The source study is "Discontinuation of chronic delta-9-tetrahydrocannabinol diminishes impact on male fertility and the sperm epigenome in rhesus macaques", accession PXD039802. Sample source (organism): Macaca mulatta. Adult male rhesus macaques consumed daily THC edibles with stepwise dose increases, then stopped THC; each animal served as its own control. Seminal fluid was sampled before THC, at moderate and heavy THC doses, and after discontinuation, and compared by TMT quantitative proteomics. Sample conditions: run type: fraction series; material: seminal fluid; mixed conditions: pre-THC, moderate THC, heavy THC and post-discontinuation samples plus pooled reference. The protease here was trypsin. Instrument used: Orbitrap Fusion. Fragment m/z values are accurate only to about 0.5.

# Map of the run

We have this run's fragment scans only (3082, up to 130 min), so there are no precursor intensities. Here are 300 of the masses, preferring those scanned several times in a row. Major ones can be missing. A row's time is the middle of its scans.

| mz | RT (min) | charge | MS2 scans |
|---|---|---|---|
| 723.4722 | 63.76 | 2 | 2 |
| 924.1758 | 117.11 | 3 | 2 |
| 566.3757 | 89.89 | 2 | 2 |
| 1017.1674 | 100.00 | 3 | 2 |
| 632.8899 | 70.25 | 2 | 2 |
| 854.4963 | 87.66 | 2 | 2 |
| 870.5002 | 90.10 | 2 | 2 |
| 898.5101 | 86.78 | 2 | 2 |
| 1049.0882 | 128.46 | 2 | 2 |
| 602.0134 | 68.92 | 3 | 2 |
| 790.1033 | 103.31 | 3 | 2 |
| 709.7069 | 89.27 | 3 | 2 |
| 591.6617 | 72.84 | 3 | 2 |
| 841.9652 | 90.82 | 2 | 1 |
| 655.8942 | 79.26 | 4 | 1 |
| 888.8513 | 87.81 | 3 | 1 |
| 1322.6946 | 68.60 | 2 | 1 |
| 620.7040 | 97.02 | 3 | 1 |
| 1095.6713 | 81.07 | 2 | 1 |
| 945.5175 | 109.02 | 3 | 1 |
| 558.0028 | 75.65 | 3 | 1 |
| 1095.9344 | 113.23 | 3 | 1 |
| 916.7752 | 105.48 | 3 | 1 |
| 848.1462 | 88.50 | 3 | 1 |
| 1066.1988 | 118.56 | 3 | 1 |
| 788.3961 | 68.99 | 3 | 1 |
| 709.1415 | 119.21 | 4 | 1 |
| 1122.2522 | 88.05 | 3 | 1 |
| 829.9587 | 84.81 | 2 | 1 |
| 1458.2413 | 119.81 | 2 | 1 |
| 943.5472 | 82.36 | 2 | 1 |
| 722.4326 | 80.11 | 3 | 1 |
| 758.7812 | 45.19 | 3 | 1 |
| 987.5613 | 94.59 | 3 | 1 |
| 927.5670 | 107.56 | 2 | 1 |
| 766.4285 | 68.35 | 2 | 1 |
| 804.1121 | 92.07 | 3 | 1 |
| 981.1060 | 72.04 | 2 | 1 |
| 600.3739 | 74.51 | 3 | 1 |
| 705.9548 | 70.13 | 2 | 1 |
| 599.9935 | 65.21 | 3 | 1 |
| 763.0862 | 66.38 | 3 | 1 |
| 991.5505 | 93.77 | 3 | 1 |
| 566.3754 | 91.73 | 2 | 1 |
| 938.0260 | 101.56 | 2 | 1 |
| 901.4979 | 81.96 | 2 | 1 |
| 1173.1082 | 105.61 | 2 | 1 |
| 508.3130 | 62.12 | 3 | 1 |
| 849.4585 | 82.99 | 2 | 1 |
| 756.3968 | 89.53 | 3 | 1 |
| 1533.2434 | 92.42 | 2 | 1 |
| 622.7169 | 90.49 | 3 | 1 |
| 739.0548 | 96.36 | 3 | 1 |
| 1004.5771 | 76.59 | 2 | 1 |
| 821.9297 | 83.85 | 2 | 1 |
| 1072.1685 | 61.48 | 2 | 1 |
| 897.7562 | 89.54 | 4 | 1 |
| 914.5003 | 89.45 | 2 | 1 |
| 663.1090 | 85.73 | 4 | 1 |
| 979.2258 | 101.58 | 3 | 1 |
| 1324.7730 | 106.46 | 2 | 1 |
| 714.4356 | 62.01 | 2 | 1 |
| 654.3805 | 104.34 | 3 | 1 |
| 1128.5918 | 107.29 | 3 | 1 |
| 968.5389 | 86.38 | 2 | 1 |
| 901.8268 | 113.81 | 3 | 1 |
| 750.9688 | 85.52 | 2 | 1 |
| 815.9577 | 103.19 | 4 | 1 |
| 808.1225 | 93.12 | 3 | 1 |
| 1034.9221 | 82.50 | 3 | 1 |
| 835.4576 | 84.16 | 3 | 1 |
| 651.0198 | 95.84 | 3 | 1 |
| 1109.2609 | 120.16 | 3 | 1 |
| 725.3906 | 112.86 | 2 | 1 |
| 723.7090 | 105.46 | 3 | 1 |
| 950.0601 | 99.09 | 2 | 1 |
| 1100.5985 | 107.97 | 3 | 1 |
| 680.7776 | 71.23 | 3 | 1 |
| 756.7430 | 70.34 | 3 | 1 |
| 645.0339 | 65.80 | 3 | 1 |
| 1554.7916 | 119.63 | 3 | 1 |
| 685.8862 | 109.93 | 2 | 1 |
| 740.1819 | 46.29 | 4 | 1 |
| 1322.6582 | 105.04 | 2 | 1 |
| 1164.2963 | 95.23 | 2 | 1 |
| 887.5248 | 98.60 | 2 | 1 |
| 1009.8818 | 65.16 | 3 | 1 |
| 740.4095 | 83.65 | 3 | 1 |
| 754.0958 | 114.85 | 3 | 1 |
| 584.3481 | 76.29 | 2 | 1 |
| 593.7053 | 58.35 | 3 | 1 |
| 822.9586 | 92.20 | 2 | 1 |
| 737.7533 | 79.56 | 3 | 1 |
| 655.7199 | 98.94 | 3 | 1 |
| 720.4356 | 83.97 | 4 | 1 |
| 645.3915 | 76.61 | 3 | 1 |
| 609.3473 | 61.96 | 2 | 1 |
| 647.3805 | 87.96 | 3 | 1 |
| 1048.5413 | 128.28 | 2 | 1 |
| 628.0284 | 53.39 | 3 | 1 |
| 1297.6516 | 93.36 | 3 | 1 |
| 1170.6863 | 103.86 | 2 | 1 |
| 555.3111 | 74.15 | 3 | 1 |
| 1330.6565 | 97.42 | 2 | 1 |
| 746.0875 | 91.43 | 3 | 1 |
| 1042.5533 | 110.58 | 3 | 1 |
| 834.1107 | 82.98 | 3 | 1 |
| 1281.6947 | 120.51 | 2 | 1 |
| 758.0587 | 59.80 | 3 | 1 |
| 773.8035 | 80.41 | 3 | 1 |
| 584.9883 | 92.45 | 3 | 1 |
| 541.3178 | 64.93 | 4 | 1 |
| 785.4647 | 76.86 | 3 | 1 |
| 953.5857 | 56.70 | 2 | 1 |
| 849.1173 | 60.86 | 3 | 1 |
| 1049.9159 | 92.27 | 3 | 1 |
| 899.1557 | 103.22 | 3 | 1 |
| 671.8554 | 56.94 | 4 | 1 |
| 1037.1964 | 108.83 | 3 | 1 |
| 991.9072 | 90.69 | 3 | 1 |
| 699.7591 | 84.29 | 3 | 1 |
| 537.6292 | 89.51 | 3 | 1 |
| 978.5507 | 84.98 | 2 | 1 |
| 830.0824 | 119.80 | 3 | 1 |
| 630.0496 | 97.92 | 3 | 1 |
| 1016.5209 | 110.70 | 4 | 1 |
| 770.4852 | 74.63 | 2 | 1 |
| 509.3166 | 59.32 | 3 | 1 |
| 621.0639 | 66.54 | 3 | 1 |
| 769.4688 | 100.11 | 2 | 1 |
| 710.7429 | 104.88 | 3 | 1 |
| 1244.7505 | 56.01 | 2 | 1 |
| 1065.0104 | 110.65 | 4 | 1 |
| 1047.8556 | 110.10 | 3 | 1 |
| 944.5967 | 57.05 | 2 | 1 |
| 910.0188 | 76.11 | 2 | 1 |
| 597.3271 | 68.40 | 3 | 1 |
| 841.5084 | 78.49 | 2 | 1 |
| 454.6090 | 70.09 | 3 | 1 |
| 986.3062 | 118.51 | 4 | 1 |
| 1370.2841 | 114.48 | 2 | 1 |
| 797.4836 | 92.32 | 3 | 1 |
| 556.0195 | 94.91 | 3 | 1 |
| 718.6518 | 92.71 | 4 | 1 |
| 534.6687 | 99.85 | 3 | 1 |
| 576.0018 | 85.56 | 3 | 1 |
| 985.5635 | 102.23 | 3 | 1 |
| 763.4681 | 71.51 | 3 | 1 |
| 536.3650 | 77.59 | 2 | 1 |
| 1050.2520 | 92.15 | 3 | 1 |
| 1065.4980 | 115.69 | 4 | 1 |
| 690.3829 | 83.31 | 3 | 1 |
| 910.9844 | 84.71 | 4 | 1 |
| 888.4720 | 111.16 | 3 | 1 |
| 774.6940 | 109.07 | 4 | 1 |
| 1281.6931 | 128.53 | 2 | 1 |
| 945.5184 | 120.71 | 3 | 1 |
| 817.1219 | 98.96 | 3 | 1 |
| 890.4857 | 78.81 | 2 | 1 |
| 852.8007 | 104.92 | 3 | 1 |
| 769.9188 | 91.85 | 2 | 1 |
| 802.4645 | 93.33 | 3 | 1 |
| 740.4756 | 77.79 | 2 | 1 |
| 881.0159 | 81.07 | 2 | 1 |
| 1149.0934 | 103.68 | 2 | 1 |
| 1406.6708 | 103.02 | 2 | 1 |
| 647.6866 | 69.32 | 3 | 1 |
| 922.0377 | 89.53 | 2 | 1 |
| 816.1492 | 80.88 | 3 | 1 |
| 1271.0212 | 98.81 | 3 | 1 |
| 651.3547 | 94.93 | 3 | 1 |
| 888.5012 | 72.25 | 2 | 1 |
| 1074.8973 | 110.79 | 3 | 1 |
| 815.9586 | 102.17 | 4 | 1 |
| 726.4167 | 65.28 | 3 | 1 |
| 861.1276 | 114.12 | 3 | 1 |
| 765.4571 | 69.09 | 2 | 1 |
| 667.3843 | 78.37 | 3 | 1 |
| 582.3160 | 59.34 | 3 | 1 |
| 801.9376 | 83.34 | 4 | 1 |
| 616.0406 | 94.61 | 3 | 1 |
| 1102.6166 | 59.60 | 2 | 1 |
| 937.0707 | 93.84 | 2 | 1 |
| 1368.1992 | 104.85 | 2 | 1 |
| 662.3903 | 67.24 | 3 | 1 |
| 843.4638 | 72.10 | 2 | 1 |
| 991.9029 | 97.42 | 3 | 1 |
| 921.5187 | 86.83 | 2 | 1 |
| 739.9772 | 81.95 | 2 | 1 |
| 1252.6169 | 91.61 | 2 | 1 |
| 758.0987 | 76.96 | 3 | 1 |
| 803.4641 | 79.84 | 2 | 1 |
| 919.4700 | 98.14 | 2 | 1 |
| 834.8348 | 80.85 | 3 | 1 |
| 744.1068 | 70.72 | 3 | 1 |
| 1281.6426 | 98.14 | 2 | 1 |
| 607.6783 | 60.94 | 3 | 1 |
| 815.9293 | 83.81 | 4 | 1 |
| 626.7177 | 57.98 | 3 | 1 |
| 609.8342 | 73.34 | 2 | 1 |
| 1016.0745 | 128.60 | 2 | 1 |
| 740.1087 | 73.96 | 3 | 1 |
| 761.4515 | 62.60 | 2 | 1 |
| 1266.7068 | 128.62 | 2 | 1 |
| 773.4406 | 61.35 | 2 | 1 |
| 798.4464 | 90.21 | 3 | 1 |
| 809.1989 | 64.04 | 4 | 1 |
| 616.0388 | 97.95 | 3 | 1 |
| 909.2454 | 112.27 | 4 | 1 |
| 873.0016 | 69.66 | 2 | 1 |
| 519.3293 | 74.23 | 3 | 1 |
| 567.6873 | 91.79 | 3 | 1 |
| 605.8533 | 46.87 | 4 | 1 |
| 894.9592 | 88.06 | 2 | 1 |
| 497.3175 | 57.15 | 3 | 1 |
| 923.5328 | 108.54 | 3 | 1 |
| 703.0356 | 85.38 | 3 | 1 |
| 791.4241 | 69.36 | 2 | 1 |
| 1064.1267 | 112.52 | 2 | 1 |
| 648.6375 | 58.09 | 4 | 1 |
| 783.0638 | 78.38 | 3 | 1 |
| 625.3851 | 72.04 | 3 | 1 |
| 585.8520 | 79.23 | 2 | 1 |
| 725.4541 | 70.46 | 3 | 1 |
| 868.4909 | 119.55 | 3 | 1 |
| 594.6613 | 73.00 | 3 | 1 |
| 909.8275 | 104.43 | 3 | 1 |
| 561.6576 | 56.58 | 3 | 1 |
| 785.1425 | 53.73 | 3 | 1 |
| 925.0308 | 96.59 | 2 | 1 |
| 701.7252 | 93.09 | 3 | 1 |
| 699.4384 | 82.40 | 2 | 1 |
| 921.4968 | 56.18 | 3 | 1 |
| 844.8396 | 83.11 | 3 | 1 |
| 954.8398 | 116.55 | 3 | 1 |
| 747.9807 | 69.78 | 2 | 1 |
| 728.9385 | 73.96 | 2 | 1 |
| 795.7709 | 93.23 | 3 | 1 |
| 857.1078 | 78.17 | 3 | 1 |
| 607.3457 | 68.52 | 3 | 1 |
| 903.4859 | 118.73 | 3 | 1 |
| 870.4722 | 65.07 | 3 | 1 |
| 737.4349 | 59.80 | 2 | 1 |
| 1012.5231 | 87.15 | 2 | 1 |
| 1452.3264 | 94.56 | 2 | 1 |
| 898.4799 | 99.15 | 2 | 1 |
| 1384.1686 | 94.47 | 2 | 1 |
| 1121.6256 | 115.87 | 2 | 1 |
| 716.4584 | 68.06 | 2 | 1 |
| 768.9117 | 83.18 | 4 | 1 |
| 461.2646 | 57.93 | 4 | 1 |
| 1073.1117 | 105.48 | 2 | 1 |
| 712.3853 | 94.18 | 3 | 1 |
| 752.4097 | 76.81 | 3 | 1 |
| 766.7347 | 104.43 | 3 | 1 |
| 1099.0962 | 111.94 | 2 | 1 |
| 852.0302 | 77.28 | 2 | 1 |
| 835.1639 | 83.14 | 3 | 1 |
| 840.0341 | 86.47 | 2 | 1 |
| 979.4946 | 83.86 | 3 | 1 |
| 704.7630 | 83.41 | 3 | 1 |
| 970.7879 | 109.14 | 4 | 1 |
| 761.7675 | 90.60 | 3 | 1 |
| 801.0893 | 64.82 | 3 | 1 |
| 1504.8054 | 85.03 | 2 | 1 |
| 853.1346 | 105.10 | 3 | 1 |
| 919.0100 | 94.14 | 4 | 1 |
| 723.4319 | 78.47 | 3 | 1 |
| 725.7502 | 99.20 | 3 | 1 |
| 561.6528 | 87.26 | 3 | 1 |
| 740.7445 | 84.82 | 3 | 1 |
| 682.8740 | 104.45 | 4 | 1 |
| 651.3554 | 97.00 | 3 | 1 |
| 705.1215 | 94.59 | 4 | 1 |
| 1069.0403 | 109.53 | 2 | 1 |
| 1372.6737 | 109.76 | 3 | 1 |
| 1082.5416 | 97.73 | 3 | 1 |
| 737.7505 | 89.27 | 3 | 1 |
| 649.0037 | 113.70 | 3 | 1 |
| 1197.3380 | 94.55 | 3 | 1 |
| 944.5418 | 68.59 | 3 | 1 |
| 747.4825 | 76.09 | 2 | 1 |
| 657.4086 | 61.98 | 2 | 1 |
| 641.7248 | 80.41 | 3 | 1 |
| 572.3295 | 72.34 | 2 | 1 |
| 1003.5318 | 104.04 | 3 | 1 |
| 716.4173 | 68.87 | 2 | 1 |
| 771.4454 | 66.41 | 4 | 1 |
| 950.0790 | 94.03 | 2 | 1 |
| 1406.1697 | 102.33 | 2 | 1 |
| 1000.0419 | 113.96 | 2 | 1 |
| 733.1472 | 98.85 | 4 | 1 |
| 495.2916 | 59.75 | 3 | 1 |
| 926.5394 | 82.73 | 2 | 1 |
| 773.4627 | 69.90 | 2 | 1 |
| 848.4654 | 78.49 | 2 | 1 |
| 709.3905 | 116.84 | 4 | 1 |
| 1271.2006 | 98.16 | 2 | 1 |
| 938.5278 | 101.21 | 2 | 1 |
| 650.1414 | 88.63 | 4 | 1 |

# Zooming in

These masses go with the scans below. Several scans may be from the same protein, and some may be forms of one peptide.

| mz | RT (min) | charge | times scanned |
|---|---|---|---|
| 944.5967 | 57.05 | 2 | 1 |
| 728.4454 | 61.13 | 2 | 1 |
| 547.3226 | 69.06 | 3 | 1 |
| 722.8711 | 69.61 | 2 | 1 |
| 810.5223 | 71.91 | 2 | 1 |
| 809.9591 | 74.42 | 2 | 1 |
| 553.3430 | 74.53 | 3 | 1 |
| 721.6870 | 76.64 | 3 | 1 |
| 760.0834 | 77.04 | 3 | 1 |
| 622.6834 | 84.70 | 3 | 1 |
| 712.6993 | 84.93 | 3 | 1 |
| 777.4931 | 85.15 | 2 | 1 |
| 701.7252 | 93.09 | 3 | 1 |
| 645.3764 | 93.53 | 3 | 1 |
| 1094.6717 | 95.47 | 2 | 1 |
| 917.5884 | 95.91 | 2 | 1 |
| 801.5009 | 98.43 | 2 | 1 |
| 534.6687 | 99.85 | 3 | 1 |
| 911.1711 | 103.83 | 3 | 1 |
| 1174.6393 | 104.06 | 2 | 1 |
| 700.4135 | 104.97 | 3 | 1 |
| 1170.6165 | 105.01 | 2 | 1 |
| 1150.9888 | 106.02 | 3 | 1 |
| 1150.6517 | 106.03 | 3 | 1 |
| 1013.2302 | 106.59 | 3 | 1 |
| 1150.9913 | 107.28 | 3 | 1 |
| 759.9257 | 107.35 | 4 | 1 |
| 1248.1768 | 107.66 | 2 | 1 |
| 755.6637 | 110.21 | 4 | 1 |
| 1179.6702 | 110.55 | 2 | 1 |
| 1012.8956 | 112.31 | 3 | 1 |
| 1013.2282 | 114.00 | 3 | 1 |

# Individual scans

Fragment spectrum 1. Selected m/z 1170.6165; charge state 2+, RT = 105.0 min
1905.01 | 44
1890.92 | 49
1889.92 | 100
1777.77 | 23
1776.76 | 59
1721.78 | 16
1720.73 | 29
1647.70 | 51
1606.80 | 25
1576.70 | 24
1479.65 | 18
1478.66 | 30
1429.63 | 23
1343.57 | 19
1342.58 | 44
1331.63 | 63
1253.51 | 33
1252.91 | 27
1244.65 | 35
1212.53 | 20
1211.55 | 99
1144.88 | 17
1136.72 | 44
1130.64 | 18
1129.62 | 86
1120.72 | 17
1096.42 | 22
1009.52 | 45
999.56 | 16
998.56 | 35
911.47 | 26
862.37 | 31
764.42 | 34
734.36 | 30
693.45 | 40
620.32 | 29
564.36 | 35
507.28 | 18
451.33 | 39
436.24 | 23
What each peak is: 451.33 y1; 564.36 y2; 693.45 y3; 764.42 y4; 911.47 y5; 998.56 y6; 1129.62 y7; 1244.65 y8; 1331.63 y9; 1478.66 y10; 1606.80 y11; 1720.73 y12; 1905.01 y14; 436.24 b1; 507.28 b2; 620.32 b3; 734.36 b4; 862.37 b5; 1009.52 b6; 1096.42 b7; 1211.55 b8; 1342.58 b9; 1429.63 b10; 1576.70 b11; 1647.70 b12; 1776.76 b13; 1889.92 b14; 999.56 y6 iso1; 1130.64 y7 iso1; 1212.53 b8 iso1; 1343.57 b9 iso1; 1479.65 y10 iso1; 1721.78 y12 iso1; 1777.77 b13 iso1; 1890.92 b14 iso1
Likeliest peptide: (tmtpro)-MALNQFSDMSFAEIK(tmtpro) - 0.99

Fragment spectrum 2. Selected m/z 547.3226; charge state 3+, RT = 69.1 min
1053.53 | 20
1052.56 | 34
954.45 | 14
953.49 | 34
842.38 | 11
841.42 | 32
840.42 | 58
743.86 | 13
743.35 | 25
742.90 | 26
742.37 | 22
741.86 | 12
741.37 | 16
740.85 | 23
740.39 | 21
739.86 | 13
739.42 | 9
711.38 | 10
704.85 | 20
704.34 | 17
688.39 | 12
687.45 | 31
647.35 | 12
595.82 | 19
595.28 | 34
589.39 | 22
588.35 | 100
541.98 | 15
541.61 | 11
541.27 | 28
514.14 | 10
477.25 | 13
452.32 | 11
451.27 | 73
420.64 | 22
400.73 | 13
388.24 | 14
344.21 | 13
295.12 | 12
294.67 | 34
What each peak is: 451.27 y1; 588.35 y2; 294.67 y2(2+); 687.45 y3; 344.21 y3(2+); 400.73 y4(2+); 711.38 b3; 840.42 b4; 420.64 b4(2+); 953.49 b5; 477.25 b5(2+); 1052.56 b6; 595.28 b7(2+); 541.27 p-H2O(3+); 452.32 y1 iso1; 589.39 y2 iso1; 688.39 y3 iso1; 841.42 b4 iso1; 954.45 b5 iso1; 1053.53 b6 iso1
Likeliest peptide: (tmtpro)-MFQEIVHK(tmtpro) - 0.99

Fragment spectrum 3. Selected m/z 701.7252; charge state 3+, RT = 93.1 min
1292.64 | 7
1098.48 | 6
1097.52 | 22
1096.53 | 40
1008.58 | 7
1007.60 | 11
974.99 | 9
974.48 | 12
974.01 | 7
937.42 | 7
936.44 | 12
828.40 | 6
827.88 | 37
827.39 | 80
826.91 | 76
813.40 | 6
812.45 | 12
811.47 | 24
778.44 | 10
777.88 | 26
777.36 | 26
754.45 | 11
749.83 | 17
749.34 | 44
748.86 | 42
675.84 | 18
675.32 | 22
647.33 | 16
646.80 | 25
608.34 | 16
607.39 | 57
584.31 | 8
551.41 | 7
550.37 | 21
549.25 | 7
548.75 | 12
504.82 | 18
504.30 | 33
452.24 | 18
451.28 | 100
What each peak is: 451.28 y1; 550.37 y2; 607.39 y3; 754.45 y4; 811.47 y5; 1007.60 y7; 504.30 y7(2+); 584.31 y8(2+); 936.44 b6; 1096.53 b7; 548.75 b7(2+); 1292.64 b9; 646.80 b9(2+); 675.32 b10(2+); 749.34 b11(2+); 777.36 b12(2+); 827.39 b13(2+); 452.24 y1 iso1; 551.41 y2 iso1; 608.34 y3 iso1; 812.45 y5 iso1; 937.42 b6 iso1; 1008.58 y7 iso1; 1097.52 b7 iso1
Likeliest peptide: (tmtpro)-VGVNDFC(cam)PVGFGVK(tmtpro) - 0.99

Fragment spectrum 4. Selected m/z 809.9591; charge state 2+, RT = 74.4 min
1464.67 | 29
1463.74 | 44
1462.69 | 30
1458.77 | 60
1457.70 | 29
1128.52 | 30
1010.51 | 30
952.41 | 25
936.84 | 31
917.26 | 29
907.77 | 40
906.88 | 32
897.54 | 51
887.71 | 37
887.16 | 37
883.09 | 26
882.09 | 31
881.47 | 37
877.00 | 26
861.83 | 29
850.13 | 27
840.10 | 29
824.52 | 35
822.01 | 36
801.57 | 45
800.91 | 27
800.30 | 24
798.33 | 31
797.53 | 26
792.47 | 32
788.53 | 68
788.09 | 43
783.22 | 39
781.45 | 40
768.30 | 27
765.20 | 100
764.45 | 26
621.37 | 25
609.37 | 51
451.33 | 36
What each peak is: 451.33 y1; 609.37 y3; 1128.52 y7; 768.30 b3; 881.47 b4; 1010.51 b5; 800.91 p-H2O(2+)
Likeliest peptide: (tmtpro)-WNYIEGTK(tmtpro) - 0.90

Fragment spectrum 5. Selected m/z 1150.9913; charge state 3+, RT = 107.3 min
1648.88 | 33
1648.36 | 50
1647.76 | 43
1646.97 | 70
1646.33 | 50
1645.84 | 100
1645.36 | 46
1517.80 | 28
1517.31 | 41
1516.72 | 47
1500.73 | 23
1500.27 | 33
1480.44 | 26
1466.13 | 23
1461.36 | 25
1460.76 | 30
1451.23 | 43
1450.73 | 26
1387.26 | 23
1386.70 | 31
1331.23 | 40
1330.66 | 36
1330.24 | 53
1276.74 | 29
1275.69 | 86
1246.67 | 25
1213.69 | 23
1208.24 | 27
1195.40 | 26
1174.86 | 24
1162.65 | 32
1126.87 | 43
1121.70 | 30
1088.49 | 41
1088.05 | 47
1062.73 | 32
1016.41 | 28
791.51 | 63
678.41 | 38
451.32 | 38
What each peak is: 451.32 y1; 678.41 y3; 791.51 y4; 1062.73 y7; 1088.05 y17(2+); 1460.76 y23(2+); 1516.72 y24(2+); 1162.65 b7; 1275.69 b8; 1645.84 b12; 1016.41 b15(2+); 1330.24 b21(2+); 1386.70 b22(2+); 1451.23 b23(2+); 1500.27 b24(2+); 1276.74 b8 iso1
Likeliest peptide: (tmtpro)-IIIQNFEIPTTANRDEEVTAVLQVK(tmtpro) as its M+1 isotope - 0.75 or (tmtpro)-IIIQNFEIPTTAN(deam)RDEEVTAVLQVK(tmtpro) - 0.10 or anything else - 0.15

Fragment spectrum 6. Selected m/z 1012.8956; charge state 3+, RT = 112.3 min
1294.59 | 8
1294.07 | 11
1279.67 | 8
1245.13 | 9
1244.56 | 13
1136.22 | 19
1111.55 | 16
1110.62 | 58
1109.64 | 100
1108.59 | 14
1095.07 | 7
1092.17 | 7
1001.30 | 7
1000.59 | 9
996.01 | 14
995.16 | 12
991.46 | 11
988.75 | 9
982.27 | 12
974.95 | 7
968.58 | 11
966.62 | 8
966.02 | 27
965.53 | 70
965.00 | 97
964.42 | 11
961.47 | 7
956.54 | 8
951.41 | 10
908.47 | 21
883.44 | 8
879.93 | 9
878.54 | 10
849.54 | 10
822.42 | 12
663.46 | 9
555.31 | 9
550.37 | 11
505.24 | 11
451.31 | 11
What each peak is: 451.31 y1; 550.37 y2; 663.46 y3; 849.54 y4; 1109.64 y6; 1279.67 y8; 878.54 y21(3+); 505.24 b7(2+); 1108.59 b8; 822.42 b13(2+); 879.93 b14(2+); 964.42 b16(2+); 1244.56 b20(2+); 1294.07 b21(2+); 555.31 y6(2+) or b8(2+); 1110.62 y6 iso1
Likeliest peptide: (tmtpro)-VNHAVLAVGYGEENGIPYWIVK(tmtpro) - 0.90

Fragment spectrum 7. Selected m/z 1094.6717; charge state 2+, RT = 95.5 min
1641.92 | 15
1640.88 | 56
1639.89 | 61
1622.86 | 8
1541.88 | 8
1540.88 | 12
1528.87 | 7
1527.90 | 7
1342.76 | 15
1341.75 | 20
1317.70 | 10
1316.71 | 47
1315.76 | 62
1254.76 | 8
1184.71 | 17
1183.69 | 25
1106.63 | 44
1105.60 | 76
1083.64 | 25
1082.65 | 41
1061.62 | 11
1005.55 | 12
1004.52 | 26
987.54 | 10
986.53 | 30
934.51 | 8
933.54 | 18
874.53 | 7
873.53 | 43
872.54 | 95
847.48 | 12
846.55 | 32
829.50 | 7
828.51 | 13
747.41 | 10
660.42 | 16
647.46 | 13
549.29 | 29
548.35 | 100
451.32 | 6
What each peak is: nothing assigned
Likeliest peptide: none found

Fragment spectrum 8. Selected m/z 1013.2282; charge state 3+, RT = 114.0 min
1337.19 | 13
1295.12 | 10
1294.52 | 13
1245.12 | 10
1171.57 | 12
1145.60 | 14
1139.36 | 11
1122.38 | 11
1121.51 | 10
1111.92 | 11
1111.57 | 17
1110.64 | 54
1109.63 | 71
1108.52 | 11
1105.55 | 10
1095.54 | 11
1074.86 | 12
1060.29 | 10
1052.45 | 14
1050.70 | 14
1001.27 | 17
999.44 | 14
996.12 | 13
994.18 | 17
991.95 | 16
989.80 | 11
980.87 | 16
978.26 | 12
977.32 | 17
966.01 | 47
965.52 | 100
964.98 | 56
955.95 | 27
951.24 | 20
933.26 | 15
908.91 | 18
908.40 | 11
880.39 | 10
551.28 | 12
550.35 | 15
Compared with scan 6, the neutral mass is about 1.00 Da heavier. Shared peaks include that scan's b8, b14(2+), b21(2+), y2 and y6.
What each peak is: 550.35 y2; 1109.63 y6; 1050.70 y16(2+); 1108.52 b8; 880.39 b14(2+); 908.91 b15(2+); 964.98 b16(2+); 1095.54 b18(2+); 1245.12 b20(2+); 1294.52 b21(2+); 1110.64 y6 iso1
Likeliest peptide: (tmtpro)-VNHAVLAVGYGEEN(deam)GIPYWIVK(tmtpro) - 0.70 or anything else - 0.30

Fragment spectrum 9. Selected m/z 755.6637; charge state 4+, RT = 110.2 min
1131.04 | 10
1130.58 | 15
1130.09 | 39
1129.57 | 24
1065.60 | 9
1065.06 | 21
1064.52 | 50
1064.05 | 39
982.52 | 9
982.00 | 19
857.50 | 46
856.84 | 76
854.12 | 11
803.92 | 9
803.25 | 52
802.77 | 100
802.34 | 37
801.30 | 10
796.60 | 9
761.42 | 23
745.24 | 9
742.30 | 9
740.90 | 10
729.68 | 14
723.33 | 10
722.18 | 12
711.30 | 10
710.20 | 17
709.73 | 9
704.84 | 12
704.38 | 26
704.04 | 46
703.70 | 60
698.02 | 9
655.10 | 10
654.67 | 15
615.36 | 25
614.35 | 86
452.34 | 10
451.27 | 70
What each peak is: 451.27 y1; 614.35 y2; 761.42 y3; 803.25 b6; 1064.52 b19(2+); 1130.09 b20(2+); 740.90 b13-H2O(2+); 452.34 y1 iso1; 615.36 y2 iso1
Likeliest peptide: (tmtpro)-AVATVGPISVAIDAGHESFMFYK(tmtpro) as its M+1 isotope - 0.60 or anything else - 0.40

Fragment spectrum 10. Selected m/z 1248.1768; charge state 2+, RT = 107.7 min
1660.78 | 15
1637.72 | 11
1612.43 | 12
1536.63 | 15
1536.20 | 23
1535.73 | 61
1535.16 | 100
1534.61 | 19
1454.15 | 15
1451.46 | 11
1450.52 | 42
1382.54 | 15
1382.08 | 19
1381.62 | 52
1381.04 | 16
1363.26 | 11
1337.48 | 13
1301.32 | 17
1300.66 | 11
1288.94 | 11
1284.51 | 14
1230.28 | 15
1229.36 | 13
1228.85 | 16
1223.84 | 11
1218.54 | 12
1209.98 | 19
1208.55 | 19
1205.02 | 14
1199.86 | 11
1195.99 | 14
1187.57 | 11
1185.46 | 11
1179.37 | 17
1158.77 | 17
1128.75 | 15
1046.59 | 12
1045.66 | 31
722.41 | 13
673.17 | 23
What each peak is: 722.41 y4; 1045.66 y7; 1158.77 y8; 1208.55 b8; 1337.48 b9; 1450.52 b10; 1660.78 b12; 1046.59 y7 iso1; 1451.46 b10 iso1
Likeliest peptide: (tmtpro)-YGFSC(cam)SSDELPILGLTK(tmtpro) - 0.75 or anything else - 0.25

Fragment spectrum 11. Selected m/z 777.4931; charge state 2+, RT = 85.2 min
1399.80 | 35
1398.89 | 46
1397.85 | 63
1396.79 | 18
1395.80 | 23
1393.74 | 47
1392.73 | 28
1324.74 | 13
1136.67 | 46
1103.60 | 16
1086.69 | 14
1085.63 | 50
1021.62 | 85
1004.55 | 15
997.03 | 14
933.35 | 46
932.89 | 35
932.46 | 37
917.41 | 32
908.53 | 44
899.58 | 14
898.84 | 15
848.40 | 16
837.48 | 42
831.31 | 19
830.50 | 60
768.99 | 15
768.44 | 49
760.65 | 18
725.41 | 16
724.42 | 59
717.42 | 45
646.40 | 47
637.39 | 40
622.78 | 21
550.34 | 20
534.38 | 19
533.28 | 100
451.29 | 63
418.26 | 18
What each peak is: 451.29 y1; 550.34 y2; 637.39 y3; 724.42 y4; 837.48 y5; 908.53 y6; 1021.62 y7; 1136.67 y8; 418.26 b1; 533.28 b2; 646.40 b3; 717.42 b4; 830.50 b5; 917.41 b6; 1004.55 b7; 1103.60 b8; 899.58 b6-H2O; 1085.63 b8-H2O; 768.44 p-H2O(2+); 534.38 b2 iso1; 725.41 y4 iso1; 831.31 b5 iso1; 1086.69 b8-H2O iso1
Likeliest peptide: (tmtpro)-IDIALSSVK(tmtpro) - 0.99

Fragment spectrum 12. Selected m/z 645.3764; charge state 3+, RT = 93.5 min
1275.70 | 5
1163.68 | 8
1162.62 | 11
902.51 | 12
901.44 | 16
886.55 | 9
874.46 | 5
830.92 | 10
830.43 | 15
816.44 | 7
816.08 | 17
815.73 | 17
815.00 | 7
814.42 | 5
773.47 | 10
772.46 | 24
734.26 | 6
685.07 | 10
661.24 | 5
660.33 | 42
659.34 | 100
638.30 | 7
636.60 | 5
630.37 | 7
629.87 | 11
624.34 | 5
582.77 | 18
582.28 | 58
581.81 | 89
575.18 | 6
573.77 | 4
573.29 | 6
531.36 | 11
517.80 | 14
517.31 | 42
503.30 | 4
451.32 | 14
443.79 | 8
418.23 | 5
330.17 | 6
What each peak is: 659.34 y6; 330.17 y6(2+); 901.44 y8; 451.32 y8(2+); 418.23 b1; 531.36 b2; 886.55 b5; 443.79 b5(2+); 517.31 b6(2+); 1275.70 b8; 638.30 b8(2+); 814.42 b12-H2O(2+); 503.30 a2; 581.81 y10(2+) or b7(2+); 629.87 b8-H2O(2+) or b8-NH3(2+); 772.46 y7 or b4; 1162.62 b7 or y10; 660.33 y6 iso1; 902.51 y8 iso1
Likeliest peptide: (tmtpro)-IIIQNFEIPTTANR - 0.99

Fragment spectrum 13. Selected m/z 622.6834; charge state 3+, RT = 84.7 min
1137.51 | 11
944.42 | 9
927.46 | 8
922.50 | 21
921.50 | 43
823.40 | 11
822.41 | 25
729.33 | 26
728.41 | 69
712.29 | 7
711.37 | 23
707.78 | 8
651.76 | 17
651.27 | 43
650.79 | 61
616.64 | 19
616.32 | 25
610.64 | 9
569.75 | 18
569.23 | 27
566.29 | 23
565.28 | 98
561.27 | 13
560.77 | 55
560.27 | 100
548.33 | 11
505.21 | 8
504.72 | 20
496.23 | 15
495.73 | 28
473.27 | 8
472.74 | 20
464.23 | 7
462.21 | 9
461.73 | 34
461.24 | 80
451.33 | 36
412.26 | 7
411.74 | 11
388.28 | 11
What each peak is: nothing assigned
Likeliest peptide: no peptide assigned

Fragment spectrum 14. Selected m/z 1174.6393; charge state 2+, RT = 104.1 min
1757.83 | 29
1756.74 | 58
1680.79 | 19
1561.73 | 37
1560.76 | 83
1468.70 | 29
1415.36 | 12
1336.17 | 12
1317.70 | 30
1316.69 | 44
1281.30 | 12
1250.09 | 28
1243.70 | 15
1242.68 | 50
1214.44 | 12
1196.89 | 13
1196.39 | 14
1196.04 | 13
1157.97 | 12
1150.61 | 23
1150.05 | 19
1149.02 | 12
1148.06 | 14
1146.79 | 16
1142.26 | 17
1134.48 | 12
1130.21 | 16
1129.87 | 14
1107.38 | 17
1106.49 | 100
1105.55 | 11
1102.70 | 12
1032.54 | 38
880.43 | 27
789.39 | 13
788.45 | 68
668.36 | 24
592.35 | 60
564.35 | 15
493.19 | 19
What each peak is: 668.36 y3; 880.43 y5; 1106.49 y7; 1316.69 y9; 1560.76 y11; 1756.74 y13; 493.19 b2; 592.35 b3; 788.45 b5; 1032.54 b7; 1242.68 b9; 1468.70 b11; 1680.79 b13; 564.35 a3; 789.39 b5 iso1; 1107.38 y7 iso1; 1243.70 b9 iso1; 1317.70 y9 iso1; 1561.73 y11 iso1; 1757.83 y13 iso1
Likeliest peptide: (tmtpro)-MGVPVPFPIPEPDGC(cam)K(tmtpro) - 0.99

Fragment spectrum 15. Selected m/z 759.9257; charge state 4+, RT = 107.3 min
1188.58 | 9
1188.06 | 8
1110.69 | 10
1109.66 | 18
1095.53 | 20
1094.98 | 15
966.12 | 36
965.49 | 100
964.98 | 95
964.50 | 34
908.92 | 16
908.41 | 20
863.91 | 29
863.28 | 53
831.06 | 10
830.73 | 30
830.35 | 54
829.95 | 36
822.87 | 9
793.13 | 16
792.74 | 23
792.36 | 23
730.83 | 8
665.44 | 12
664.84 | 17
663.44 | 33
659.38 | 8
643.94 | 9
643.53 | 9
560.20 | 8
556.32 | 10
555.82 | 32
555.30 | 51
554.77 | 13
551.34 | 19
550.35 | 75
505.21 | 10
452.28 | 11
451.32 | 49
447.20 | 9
Same neutral mass as scan 6, at another charge, but 5 min earlier. Recurring here: that scan's b7(2+), b13(2+), b16(2+), y1, y2, y3 and y6.
What each peak is: 451.32 y1; 550.35 y2; 663.44 y3; 1109.66 y6; 965.49 y14(2+); 505.21 b7(2+); 554.77 b8(2+); 664.84 b10(2+); 822.87 b13(2+); 908.41 b15(2+); 964.50 b16(2+); 1094.98 b18(2+); 1188.06 b19(2+); 452.28 y1 iso1; 551.34 y2 iso1; 1110.69 y6 iso1
Likeliest peptide: (tmtpro)-VNHAVLAVGYGEENGIPYWIVK(tmtpro) - 0.90

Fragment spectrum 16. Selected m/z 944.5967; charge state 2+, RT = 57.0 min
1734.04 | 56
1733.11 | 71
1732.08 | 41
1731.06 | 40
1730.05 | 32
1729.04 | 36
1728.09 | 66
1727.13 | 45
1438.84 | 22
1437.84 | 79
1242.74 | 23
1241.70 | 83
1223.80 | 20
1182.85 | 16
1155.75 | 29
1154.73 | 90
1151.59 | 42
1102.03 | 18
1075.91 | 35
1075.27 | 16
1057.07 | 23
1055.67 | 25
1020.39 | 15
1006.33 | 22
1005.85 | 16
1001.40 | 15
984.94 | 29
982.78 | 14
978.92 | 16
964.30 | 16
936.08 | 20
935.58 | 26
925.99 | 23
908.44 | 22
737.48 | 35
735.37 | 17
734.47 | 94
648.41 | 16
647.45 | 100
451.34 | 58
What each peak is: 451.34 y1; 647.45 y3; 734.47 y4; 1151.59 y8; 737.48 b1; 908.44 b3; 1055.67 b4; 1154.73 b5; 1241.70 b6; 1437.84 b8; 1223.80 b6-H2O; 935.58 p-H2O(2+); 648.41 y3 iso1; 735.37 y4 iso1; 1155.75 b5 iso1; 1242.74 b6 iso1; 1438.84 b8 iso1
Likeliest peptide: (tmtpro)-K(tmtpro)GNFVSPVK(tmtpro) - 0.99

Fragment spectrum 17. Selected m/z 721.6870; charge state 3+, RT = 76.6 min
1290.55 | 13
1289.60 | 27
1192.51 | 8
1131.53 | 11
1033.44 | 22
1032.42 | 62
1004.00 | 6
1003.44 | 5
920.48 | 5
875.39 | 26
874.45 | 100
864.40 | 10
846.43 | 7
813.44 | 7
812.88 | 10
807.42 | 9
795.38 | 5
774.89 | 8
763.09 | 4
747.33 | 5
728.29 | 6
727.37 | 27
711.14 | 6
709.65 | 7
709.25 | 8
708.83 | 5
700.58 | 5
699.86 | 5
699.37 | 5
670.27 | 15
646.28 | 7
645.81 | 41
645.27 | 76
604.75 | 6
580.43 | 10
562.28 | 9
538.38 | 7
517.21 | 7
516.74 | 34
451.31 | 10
What each peak is: 670.27 y5; 807.42 y6; 864.40 y7; 1032.42 y9; 516.74 y9(2+); 1192.51 y10; 1289.60 y11; 645.27 y11(2+); 580.43 b3; 727.37 b4; 874.45 b5; 1131.53 b7; 747.33 b11(2+); 562.28 b3-H2O; 699.37 a4; 728.29 b4 iso1; 875.39 b5 iso1; 1033.44 y9 iso1; 1290.55 y11 iso1
Likeliest peptide: (tmtpro)-STSFFPC(cam)PAGHFNSFR - 0.99

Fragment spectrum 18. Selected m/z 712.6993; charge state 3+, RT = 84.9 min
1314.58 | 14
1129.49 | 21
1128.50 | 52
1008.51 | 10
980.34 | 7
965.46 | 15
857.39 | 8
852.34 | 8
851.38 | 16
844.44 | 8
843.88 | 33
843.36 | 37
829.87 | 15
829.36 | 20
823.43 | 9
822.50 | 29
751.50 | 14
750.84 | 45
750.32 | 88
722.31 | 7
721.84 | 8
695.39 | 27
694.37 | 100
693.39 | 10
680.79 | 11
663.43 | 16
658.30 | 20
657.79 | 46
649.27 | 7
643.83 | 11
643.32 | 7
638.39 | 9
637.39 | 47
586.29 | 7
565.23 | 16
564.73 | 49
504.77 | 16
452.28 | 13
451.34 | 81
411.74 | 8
What each peak is: 451.34 y1; 637.39 y2; 694.37 y3; 822.50 y4; 411.74 y4(2+); 1008.51 y5; 504.77 y5(2+); 586.29 y6(2+); 643.83 y7(2+); 663.43 b3; 851.38 b5; 965.46 b6; 1128.50 b7; 564.73 b7(2+); 1314.58 b8; 657.79 b8(2+); 721.84 b9(2+); 750.32 b10(2+); 843.36 b11(2+); 452.28 y1 iso1; 638.39 y2 iso1; 695.39 y3 iso1; 852.34 b5 iso1; 1129.49 b7 iso1
Likeliest peptide: (tmtpro)-ETQGMNYWQGWK(tmtpro) - 0.99

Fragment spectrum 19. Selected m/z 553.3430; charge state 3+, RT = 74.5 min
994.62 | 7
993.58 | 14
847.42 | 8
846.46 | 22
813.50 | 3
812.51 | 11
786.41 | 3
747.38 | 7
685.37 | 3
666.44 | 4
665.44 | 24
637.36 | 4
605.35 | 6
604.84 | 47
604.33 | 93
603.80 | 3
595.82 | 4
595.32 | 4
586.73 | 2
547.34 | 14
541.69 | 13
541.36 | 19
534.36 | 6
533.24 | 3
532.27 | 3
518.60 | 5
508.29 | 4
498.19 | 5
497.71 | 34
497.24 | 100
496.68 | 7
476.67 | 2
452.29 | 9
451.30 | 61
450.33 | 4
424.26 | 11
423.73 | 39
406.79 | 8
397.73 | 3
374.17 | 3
What each peak is: 451.30 y1; 665.44 y3; 812.51 y4; 406.79 y4(2+); 532.27 b2; 747.38 b4; 374.17 b4(2+); 846.46 b5; 423.73 b5(2+); 993.58 b6; 497.24 b6(2+); 604.33 b8(2+); 534.36 y2-H2O; 595.32 b8-H2O(2+); 547.34 p-H2O(3+); 452.29 y1 iso1; 666.44 y3 iso1; 813.50 y4 iso1; 847.42 b5 iso1; 994.62 b6 iso1
Likeliest peptide: (tmtpro)-QVTNVFITK(tmtpro) - 0.99

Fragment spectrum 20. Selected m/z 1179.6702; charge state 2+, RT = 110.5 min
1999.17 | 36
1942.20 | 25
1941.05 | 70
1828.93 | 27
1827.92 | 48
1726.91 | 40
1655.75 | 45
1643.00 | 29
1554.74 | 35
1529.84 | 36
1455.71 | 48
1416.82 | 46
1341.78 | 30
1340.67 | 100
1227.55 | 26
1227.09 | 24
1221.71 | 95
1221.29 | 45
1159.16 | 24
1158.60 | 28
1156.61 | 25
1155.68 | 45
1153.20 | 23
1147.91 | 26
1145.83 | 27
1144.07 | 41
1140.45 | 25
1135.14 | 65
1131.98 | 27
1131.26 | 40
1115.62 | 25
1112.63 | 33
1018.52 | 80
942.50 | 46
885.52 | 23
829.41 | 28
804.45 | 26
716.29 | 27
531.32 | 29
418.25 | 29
What each peak is: 716.29 y6; 829.41 y7; 942.50 y8; 1155.68 y10; 1340.67 y12; 1455.71 y13; 1554.74 y14; 1655.75 y15; 1726.91 y16; 1827.92 y17; 1941.05 y18; 418.25 b1; 531.32 b2; 804.45 b5; 1018.52 b7; 1416.82 b11; 1529.84 b12; 1643.00 b13; 1999.17 b16; 885.52 b6-H2O; 1115.62 b8-NH3; 1156.61 y10 iso1; 1341.78 y12 iso1; 1828.93 y17 iso1; 1942.20 y18 iso1
Likeliest peptide: (tmtpro)-ILTATVDNANVLLQIDNAR - 0.99

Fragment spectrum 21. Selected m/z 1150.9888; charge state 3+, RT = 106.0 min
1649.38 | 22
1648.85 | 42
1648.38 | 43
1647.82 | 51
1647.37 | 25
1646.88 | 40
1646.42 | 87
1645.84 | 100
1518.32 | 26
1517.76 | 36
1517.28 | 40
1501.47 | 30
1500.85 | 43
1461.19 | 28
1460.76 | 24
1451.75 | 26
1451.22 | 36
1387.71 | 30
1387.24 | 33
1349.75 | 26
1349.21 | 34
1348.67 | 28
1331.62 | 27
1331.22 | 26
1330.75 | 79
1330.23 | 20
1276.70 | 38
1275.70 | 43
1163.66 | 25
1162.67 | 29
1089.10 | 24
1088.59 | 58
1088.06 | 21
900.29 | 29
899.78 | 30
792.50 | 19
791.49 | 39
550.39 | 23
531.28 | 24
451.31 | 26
What each peak is: 451.31 y1; 550.39 y2; 791.49 y4; 1088.59 y17(2+); 1461.19 y23(2+); 1517.28 y24(2+); 531.28 b2; 1162.67 b7; 1275.70 b8; 1645.84 b12; 1330.75 b21(2+); 1387.24 b22(2+); 1451.22 b23(2+); 1500.85 b24(2+); 792.50 y4 iso1; 1163.66 b7 iso1; 1276.70 b8 iso1
Likeliest peptide: (tmtpro)-IIIQNFEIPTTAN(deam)RDEEVTAVLQVK(tmtpro) - 0.20 or (tmtpro)-IIIQN(deam)FEIPTTANRDEEVTAVLQVK(tmtpro) - 0.10 or (tmtpro)-IIIQ(deam)NFEIPTTANRDEEVTAVLQVK(tmtpro) - 0.05 or anything else - 0.65

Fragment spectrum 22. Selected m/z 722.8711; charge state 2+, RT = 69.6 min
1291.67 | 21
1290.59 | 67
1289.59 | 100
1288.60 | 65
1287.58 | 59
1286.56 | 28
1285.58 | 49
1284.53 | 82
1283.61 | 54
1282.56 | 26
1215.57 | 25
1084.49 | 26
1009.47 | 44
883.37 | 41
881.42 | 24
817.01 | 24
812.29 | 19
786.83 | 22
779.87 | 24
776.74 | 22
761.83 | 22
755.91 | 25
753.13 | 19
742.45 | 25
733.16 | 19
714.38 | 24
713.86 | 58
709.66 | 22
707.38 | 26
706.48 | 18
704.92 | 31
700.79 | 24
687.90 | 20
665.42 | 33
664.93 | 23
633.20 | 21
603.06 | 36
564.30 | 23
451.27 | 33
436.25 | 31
What each peak is: 633.20 y5; 881.42 y7; 1009.47 y8; 436.25 b1; 564.30 b2; 665.42 b3; 812.29 b4; 883.37 b5; 1084.49 b7; 713.86 p-H2O(2+)
Likeliest peptide: (tmtpro)-MQTFASNWR - 0.99

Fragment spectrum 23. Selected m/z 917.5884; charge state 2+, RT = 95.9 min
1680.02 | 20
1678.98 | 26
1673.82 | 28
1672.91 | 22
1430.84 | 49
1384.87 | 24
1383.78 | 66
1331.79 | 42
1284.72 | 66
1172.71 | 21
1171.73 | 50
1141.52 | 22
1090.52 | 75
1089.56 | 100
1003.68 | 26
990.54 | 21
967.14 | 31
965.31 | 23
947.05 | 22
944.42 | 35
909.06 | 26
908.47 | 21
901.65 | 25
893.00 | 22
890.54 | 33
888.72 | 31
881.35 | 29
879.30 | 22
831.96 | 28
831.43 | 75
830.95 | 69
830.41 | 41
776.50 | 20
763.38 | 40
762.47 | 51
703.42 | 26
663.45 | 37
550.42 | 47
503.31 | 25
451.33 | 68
What each peak is: 451.33 y1; 550.42 y2; 663.45 y3; 776.50 y4; 890.54 y5; 1003.68 y6; 1331.79 y9; 1430.84 y10; 503.31 b2; 703.42 b4; 831.43 b5; 944.42 b6; 1171.73 b8; 1284.72 b9; 1383.78 b10; 908.47 p-H2O(2+); 1172.71 b8 iso1; 1384.87 b10 iso1
Likeliest peptide: (tmtpro)-VVAEQLNLLVK(tmtpro) - 0.99

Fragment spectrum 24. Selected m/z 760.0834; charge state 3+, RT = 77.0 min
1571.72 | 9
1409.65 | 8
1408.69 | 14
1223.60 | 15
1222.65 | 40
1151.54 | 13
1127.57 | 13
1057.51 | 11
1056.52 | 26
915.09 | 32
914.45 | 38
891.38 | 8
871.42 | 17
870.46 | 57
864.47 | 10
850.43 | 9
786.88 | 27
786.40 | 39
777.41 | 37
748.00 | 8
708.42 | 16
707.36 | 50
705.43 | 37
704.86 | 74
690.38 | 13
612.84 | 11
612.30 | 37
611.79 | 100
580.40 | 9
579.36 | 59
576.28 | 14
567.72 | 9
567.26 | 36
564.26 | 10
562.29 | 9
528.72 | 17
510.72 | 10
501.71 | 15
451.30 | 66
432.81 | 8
What each peak is: 451.30 y1; 579.36 y2; 707.36 y3; 870.46 y4; 1056.52 y5; 528.72 y5(2+); 1127.57 y6; 564.26 y6(2+); 777.41 b5; 864.47 b6; 432.81 b6(2+); 1151.54 b9; 576.28 b9(2+); 1222.65 b10; 611.79 b10(2+); 1408.69 b11; 704.86 b11(2+); 1571.72 b12; 786.40 b12(2+); 850.43 b13(2+); 914.45 b14(2+); 562.29 y2-NH3; 690.38 y3-NH3; 510.72 b8-H2O(2+); 567.26 b9-H2O(2+); 580.40 y2 iso1; 708.42 y3 iso1; 871.42 y4 iso1; 1057.51 y5 iso1; 1223.60 b10 iso1; 1409.65 b11 iso1
Likeliest peptide: (tmtpro)-ASQSVSSSLAWYQQK(tmtpro) - 0.99

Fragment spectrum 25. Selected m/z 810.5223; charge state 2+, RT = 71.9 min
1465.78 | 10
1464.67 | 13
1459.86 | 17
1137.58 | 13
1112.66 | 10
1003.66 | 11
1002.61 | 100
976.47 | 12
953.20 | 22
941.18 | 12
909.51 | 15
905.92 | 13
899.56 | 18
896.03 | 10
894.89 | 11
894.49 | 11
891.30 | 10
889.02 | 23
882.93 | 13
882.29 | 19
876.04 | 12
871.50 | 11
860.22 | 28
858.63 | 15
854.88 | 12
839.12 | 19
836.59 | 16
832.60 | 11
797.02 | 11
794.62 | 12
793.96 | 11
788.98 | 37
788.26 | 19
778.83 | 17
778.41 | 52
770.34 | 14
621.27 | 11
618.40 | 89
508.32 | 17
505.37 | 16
What each peak is: 508.32 y2; 621.27 y3; 1002.61 y7; 505.37 b2; 618.40 b3; 1112.66 b8; 1003.66 y7 iso1
Likeliest peptide: (tmtpro)-TVIPGQVIGK(tmtpro) - 0.98

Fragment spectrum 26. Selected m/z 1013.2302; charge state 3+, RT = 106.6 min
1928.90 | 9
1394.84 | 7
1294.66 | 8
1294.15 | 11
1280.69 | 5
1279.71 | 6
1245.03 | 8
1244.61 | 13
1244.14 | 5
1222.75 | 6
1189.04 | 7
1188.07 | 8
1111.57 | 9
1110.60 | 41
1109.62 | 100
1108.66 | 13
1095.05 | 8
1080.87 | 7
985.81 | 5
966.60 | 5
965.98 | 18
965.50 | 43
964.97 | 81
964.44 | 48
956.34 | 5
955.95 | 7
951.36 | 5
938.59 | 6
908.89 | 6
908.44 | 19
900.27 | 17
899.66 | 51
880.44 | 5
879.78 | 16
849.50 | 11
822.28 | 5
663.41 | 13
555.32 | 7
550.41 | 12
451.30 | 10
Relative to scan 15, this peptide measures about 1.00 Da heavier. The peaks in common include scan 15's b15(2+), b16(2+), b18(2+), b19(2+), y1, y2, y3 and y6.
What each peak is: 451.30 y1; 550.41 y2; 663.41 y3; 849.50 y4; 1109.62 y6; 1222.75 y7; 1279.71 y8; 1394.84 y9; 938.59 b6; 1108.66 b8; 822.28 b13(2+); 879.78 b14(2+); 908.44 b15(2+); 1928.90 b16; 964.97 b16(2+); 1095.05 b18(2+); 1188.07 b19(2+); 1244.61 b20(2+); 1294.15 b21(2+); 899.66 b15-H2O(2+); 955.95 b16-H2O(2+); 1110.60 y6 iso1; 1280.69 y8 iso1
Likeliest peptide: (tmtpro)-VNHAVLAVGYGEEN(deam)GIPYWIVK(tmtpro) - 0.90

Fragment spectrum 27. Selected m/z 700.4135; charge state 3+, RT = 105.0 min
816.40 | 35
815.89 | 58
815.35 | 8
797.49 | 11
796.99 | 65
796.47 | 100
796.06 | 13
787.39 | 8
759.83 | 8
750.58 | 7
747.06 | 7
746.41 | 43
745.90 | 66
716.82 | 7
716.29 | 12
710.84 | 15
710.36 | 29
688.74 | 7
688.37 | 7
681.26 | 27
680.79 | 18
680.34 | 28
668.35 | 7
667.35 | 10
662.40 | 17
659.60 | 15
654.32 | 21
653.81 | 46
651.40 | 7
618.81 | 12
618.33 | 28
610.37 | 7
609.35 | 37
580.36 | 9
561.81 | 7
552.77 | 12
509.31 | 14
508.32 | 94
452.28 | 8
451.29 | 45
What each peak is: 451.29 y1; 508.32 y2; 609.35 y3; 680.34 y4; 651.40 b4; 561.81 b9(2+); 618.33 b10(2+); 653.81 b11(2+); 710.36 b12(2+); 745.90 b13(2+); 796.47 b14(2+); 662.40 y4-H2O; 552.77 b9-H2O(2+); 787.39 b14-H2O(2+); 815.89 b15-H2O(2+); 452.28 y1 iso1; 509.31 y2 iso1; 610.37 y3 iso1
Likeliest peptide: (tmtpro)-STTGALESAIAIATGK(tmtpro) - 0.90

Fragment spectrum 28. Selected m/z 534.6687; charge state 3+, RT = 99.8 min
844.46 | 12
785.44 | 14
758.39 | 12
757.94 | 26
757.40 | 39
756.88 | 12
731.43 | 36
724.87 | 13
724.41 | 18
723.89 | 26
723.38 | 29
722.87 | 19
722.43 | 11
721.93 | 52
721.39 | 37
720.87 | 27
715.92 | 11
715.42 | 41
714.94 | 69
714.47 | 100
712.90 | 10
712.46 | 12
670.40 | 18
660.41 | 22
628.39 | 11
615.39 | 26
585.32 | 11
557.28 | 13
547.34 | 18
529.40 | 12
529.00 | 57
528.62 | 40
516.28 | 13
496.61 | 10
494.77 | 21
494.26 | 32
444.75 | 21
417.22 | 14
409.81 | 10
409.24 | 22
What each peak is: 516.28 y4; 615.39 y5; 785.44 y7; 444.75 b6(2+); 494.26 b7(2+); 714.94 b11(2+); 529.00 p-H2O(3+)
Likeliest peptide: (tmtpro)-TVQIAAVVDIIR - 0.90

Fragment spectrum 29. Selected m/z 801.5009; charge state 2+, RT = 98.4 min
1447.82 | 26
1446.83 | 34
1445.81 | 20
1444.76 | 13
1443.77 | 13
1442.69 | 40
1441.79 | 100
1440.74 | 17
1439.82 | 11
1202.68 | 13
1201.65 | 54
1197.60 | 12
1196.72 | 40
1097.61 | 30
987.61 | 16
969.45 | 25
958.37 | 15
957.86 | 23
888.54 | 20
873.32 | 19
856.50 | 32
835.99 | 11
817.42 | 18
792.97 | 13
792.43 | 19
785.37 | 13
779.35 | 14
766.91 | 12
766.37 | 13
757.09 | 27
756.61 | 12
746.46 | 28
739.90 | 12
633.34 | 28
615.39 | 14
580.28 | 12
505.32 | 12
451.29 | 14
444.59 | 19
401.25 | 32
What each peak is: 401.25 y3; 785.37 y7; 856.50 y8; 1097.61 y10; 1196.72 y11; 505.32 b2; 633.34 b3; 746.46 b4; 817.42 b5; 888.54 b6; 987.61 b7; 1201.65 b9; 615.39 y5 or b3-H2O; 969.45 y9 or b7-H2O; 792.43 p-H2O(2+); 1197.60 y11 iso1; 1202.68 b9 iso1
Likeliest peptide: (tmtpro)-TVQIAAVVDIIR - 0.99

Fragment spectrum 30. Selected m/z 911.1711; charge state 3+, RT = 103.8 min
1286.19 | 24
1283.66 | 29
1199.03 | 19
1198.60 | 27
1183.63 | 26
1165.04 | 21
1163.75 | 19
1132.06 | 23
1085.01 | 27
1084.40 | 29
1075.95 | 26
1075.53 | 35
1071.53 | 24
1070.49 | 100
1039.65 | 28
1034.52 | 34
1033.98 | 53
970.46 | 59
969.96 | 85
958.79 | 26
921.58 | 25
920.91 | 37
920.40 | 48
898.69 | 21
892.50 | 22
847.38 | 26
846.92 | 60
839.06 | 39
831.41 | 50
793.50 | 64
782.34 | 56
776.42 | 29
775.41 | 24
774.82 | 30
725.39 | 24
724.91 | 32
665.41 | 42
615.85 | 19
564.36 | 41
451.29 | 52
What each peak is: 451.29 y1; 564.36 y2; 665.41 y3; 793.50 y4; 892.50 y5; 1039.65 y6; 1283.66 y8; 774.82 y10(2+); 831.41 y11(2+); 1165.04 y16(2+); 1070.49 b6; 1183.63 b7; 724.91 b9(2+); 782.34 b10(2+); 846.92 b11(2+); 920.40 b12(2+); 969.96 b13(2+); 1033.98 b14(2+); 1084.40 b15(2+); 776.42 y4-NH3; 1075.53 b15-H2O(2+); 1132.06 b16-H2O(2+); 1071.53 b6 iso1
Likeliest peptide: (tmtpro)-VFQYIDLHQDEFVQTLK(tmtpro) - 0.99

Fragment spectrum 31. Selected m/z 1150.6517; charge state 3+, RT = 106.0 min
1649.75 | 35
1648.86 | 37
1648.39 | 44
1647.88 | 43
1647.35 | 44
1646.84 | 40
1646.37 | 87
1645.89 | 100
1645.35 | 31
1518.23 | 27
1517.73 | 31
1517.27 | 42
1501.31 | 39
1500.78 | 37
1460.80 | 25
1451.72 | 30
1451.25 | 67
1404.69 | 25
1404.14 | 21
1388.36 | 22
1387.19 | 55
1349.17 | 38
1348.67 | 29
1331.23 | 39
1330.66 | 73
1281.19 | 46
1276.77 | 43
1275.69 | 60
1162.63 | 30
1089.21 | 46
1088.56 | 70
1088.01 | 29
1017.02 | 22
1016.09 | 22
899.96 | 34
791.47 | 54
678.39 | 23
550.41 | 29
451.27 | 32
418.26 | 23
Against scan 12, the neutral mass is about 1515.83 Da heavier. The peaks in common include scan 12's b1 and b8. Moved by the same mass, divided by the ion's charge: that scan's y6(2+) to 1088.56 (y17(2+) here).
What each peak is: 451.27 y1; 550.41 y2; 678.39 y3; 791.47 y4; 1088.56 y17(2+); 1404.14 y22(2+); 1517.27 y24(2+); 418.26 b1; 1162.63 b7; 1275.69 b8; 1645.89 b12; 1016.09 b15(2+); 1330.66 b21(2+); 1387.19 b22(2+); 1451.25 b23(2+); 1500.78 b24(2+); 1276.77 b8 iso1
Likeliest peptide: (tmtpro)-IIIQNFEIPTTANRDEEVTAVLQVK(tmtpro) - 0.90

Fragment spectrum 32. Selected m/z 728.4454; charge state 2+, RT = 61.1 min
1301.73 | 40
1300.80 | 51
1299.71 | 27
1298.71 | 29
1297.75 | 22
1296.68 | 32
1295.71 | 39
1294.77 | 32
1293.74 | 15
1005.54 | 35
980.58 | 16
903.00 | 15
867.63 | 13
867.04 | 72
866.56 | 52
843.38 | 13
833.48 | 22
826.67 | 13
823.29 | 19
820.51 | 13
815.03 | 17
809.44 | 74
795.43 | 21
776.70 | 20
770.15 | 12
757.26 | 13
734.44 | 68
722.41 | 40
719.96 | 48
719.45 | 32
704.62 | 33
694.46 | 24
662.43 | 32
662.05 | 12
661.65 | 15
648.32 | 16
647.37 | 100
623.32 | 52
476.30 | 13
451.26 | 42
Relative to scan 16, this peptide measures about 432.30 Da lighter. Shared peaks include scan 16's y1, y3 and y4. Moved by the same mass: that scan's b3 to 476.30 (b2 here), b4 to 623.32 (b3 here), b5 to 722.41 (b4 here), b6 to 809.44 (b5 here), b8 to 1005.54 (b7 here).
What each peak is: 451.26 y1; 647.37 y3; 734.44 y4; 833.48 y5; 980.58 y6; 476.30 b2; 623.32 b3; 722.41 b4; 809.44 b5; 1005.54 b7; 719.45 p-H2O(2+); 648.32 y3 iso1
Likeliest peptide: (tmtpro)-GNFVSPVK(tmtpro) - 0.99

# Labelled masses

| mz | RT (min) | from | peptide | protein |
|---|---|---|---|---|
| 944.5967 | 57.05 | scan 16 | (tmtpro)-K(tmtpro)GNFVSPVK(tmtpro) | CTSH |
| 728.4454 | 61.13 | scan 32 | (tmtpro)-GNFVSPVK(tmtpro) | CTSH |
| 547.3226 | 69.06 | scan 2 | (tmtpro)-MFQEIVHK(tmtpro) | CNDP1 |
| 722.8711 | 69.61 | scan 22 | (tmtpro)-MQTFASNWR | CTSH |
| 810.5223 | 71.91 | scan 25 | (tmtpro)-TVIPGQVIGK(tmtpro) | CNDP1 |
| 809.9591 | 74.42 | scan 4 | (tmtpro)-WNYIEGTK(tmtpro) | CNDP1 |
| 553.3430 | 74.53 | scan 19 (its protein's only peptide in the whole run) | (tmtpro)-QVTNVFITK(tmtpro) | ENPP5 (rests on one peptide) |
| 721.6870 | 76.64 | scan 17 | (tmtpro)-STSFFPC(cam)PAGHFNSFR | LGALS3BP |
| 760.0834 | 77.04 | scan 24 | (tmtpro)-ASQSVSSSLAWYQQK(tmtpro) | Ig-like domain-containing protein (F7H150) |
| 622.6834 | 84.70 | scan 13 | unassigned | - |
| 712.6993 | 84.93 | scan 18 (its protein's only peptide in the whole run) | (tmtpro)-ETQGMNYWQGWK(tmtpro) | Glycosyl hydrolases family 22 (GH22) domain-containing protein (A0A1D5Q6U0) (rests on one peptide) |
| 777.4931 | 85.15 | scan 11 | (tmtpro)-IDIALSSVK(tmtpro) | LGALS3BP |
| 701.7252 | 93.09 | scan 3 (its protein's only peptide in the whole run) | (tmtpro)-VGVNDFC(cam)PVGFGVK(tmtpro) | BGN (rests on one peptide) |
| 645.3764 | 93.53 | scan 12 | (tmtpro)-IIIQNFEIPTTANR | PIP |
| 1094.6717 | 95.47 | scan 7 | unassigned | - |
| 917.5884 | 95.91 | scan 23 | (tmtpro)-VVAEQLNLLVK(tmtpro) | MPI |
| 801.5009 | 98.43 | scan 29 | (tmtpro)-TVQIAAVVDIIR | PIP |
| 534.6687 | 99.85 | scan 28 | (tmtpro)-TVQIAAVVDIIR | PIP |
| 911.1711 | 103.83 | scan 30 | (tmtpro)-VFQYIDLHQDEFVQTLK(tmtpro) | CNDP1 |
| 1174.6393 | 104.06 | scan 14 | (tmtpro)-MGVPVPFPIPEPDGC(cam)K(tmtpro) | NPC2 |
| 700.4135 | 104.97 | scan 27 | (tmtpro)-STTGALESAIAIATGK(tmtpro) | CTSH |
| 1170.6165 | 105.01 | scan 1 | (tmtpro)-MALNQFSDMSFAEIK(tmtpro) | CTSH |
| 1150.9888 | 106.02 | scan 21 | (tmtpro)-IIIQNFEIPTTAN(deam)RDEEVTAVLQVK(tmtpro) (only a guess) | PIP, if the peptide is right |
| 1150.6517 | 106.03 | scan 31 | (tmtpro)-IIIQNFEIPTTANRDEEVTAVLQVK(tmtpro) | PIP |
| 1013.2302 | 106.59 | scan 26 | (tmtpro)-VNHAVLAVGYGEEN(deam)GIPYWIVK(tmtpro) | CTSH |
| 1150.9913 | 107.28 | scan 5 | (tmtpro)-IIIQNFEIPTTANRDEEVTAVLQVK(tmtpro) as its M+1 isotope (uncertain) | PIP |
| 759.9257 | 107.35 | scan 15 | (tmtpro)-VNHAVLAVGYGEENGIPYWIVK(tmtpro) | CTSH |
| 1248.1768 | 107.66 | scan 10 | (tmtpro)-YGFSC(cam)SSDELPILGLTK(tmtpro) (uncertain) | LGALS3BP, if the peptide is right |
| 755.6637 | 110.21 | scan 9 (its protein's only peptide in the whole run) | (tmtpro)-AVATVGPISVAIDAGHESFMFYK(tmtpro) as its M+1 isotope (uncertain) | CTSL1, if the peptide is right (rests on one peptide) |
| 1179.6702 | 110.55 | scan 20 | (tmtpro)-ILTATVDNANVLLQIDNAR | KRT15 (or a close relative) |
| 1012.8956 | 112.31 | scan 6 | (tmtpro)-VNHAVLAVGYGEENGIPYWIVK(tmtpro) | CTSH |
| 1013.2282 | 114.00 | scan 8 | (tmtpro)-VNHAVLAVGYGEEN(deam)GIPYWIVK(tmtpro) (uncertain) | CTSH, if the peptide is right |

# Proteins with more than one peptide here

- Scans 1, 6, 15, 16, 22, 26, 27 and 32: 6 peptides of Pro-cathepsin H (CTSH, F6R7P5). These scans cover residues 55-63, 77-91, 125-133, 145-160 and 279-300 of its 335 residues. Scan 8 may belong here too.
- Scans 2, 4, 25 and 30: 4 peptides of Carnosine dipeptidase 1 (CNDP1, A0A1D5RC16). These scans cover residues 43-59, 368-377, 461-468 and 492-499 of its 512 residues.
- Scans 5, 12, 28, 29 and 31: 3 peptides of Prolactin-inducible protein homolog (PIP, A0A5F7ZLR3). These scans cover residues 35-59 and 107-118 of its 145 residues. Scan 21 may belong here too.
- Scans 11 and 17: 2 peptides of Galectin-3-binding protein (LGALS3BP, A0A5F8ARF6). These scans cover residues 244-252 and 581-596 of its 611 residues. Scan 10 may belong here too.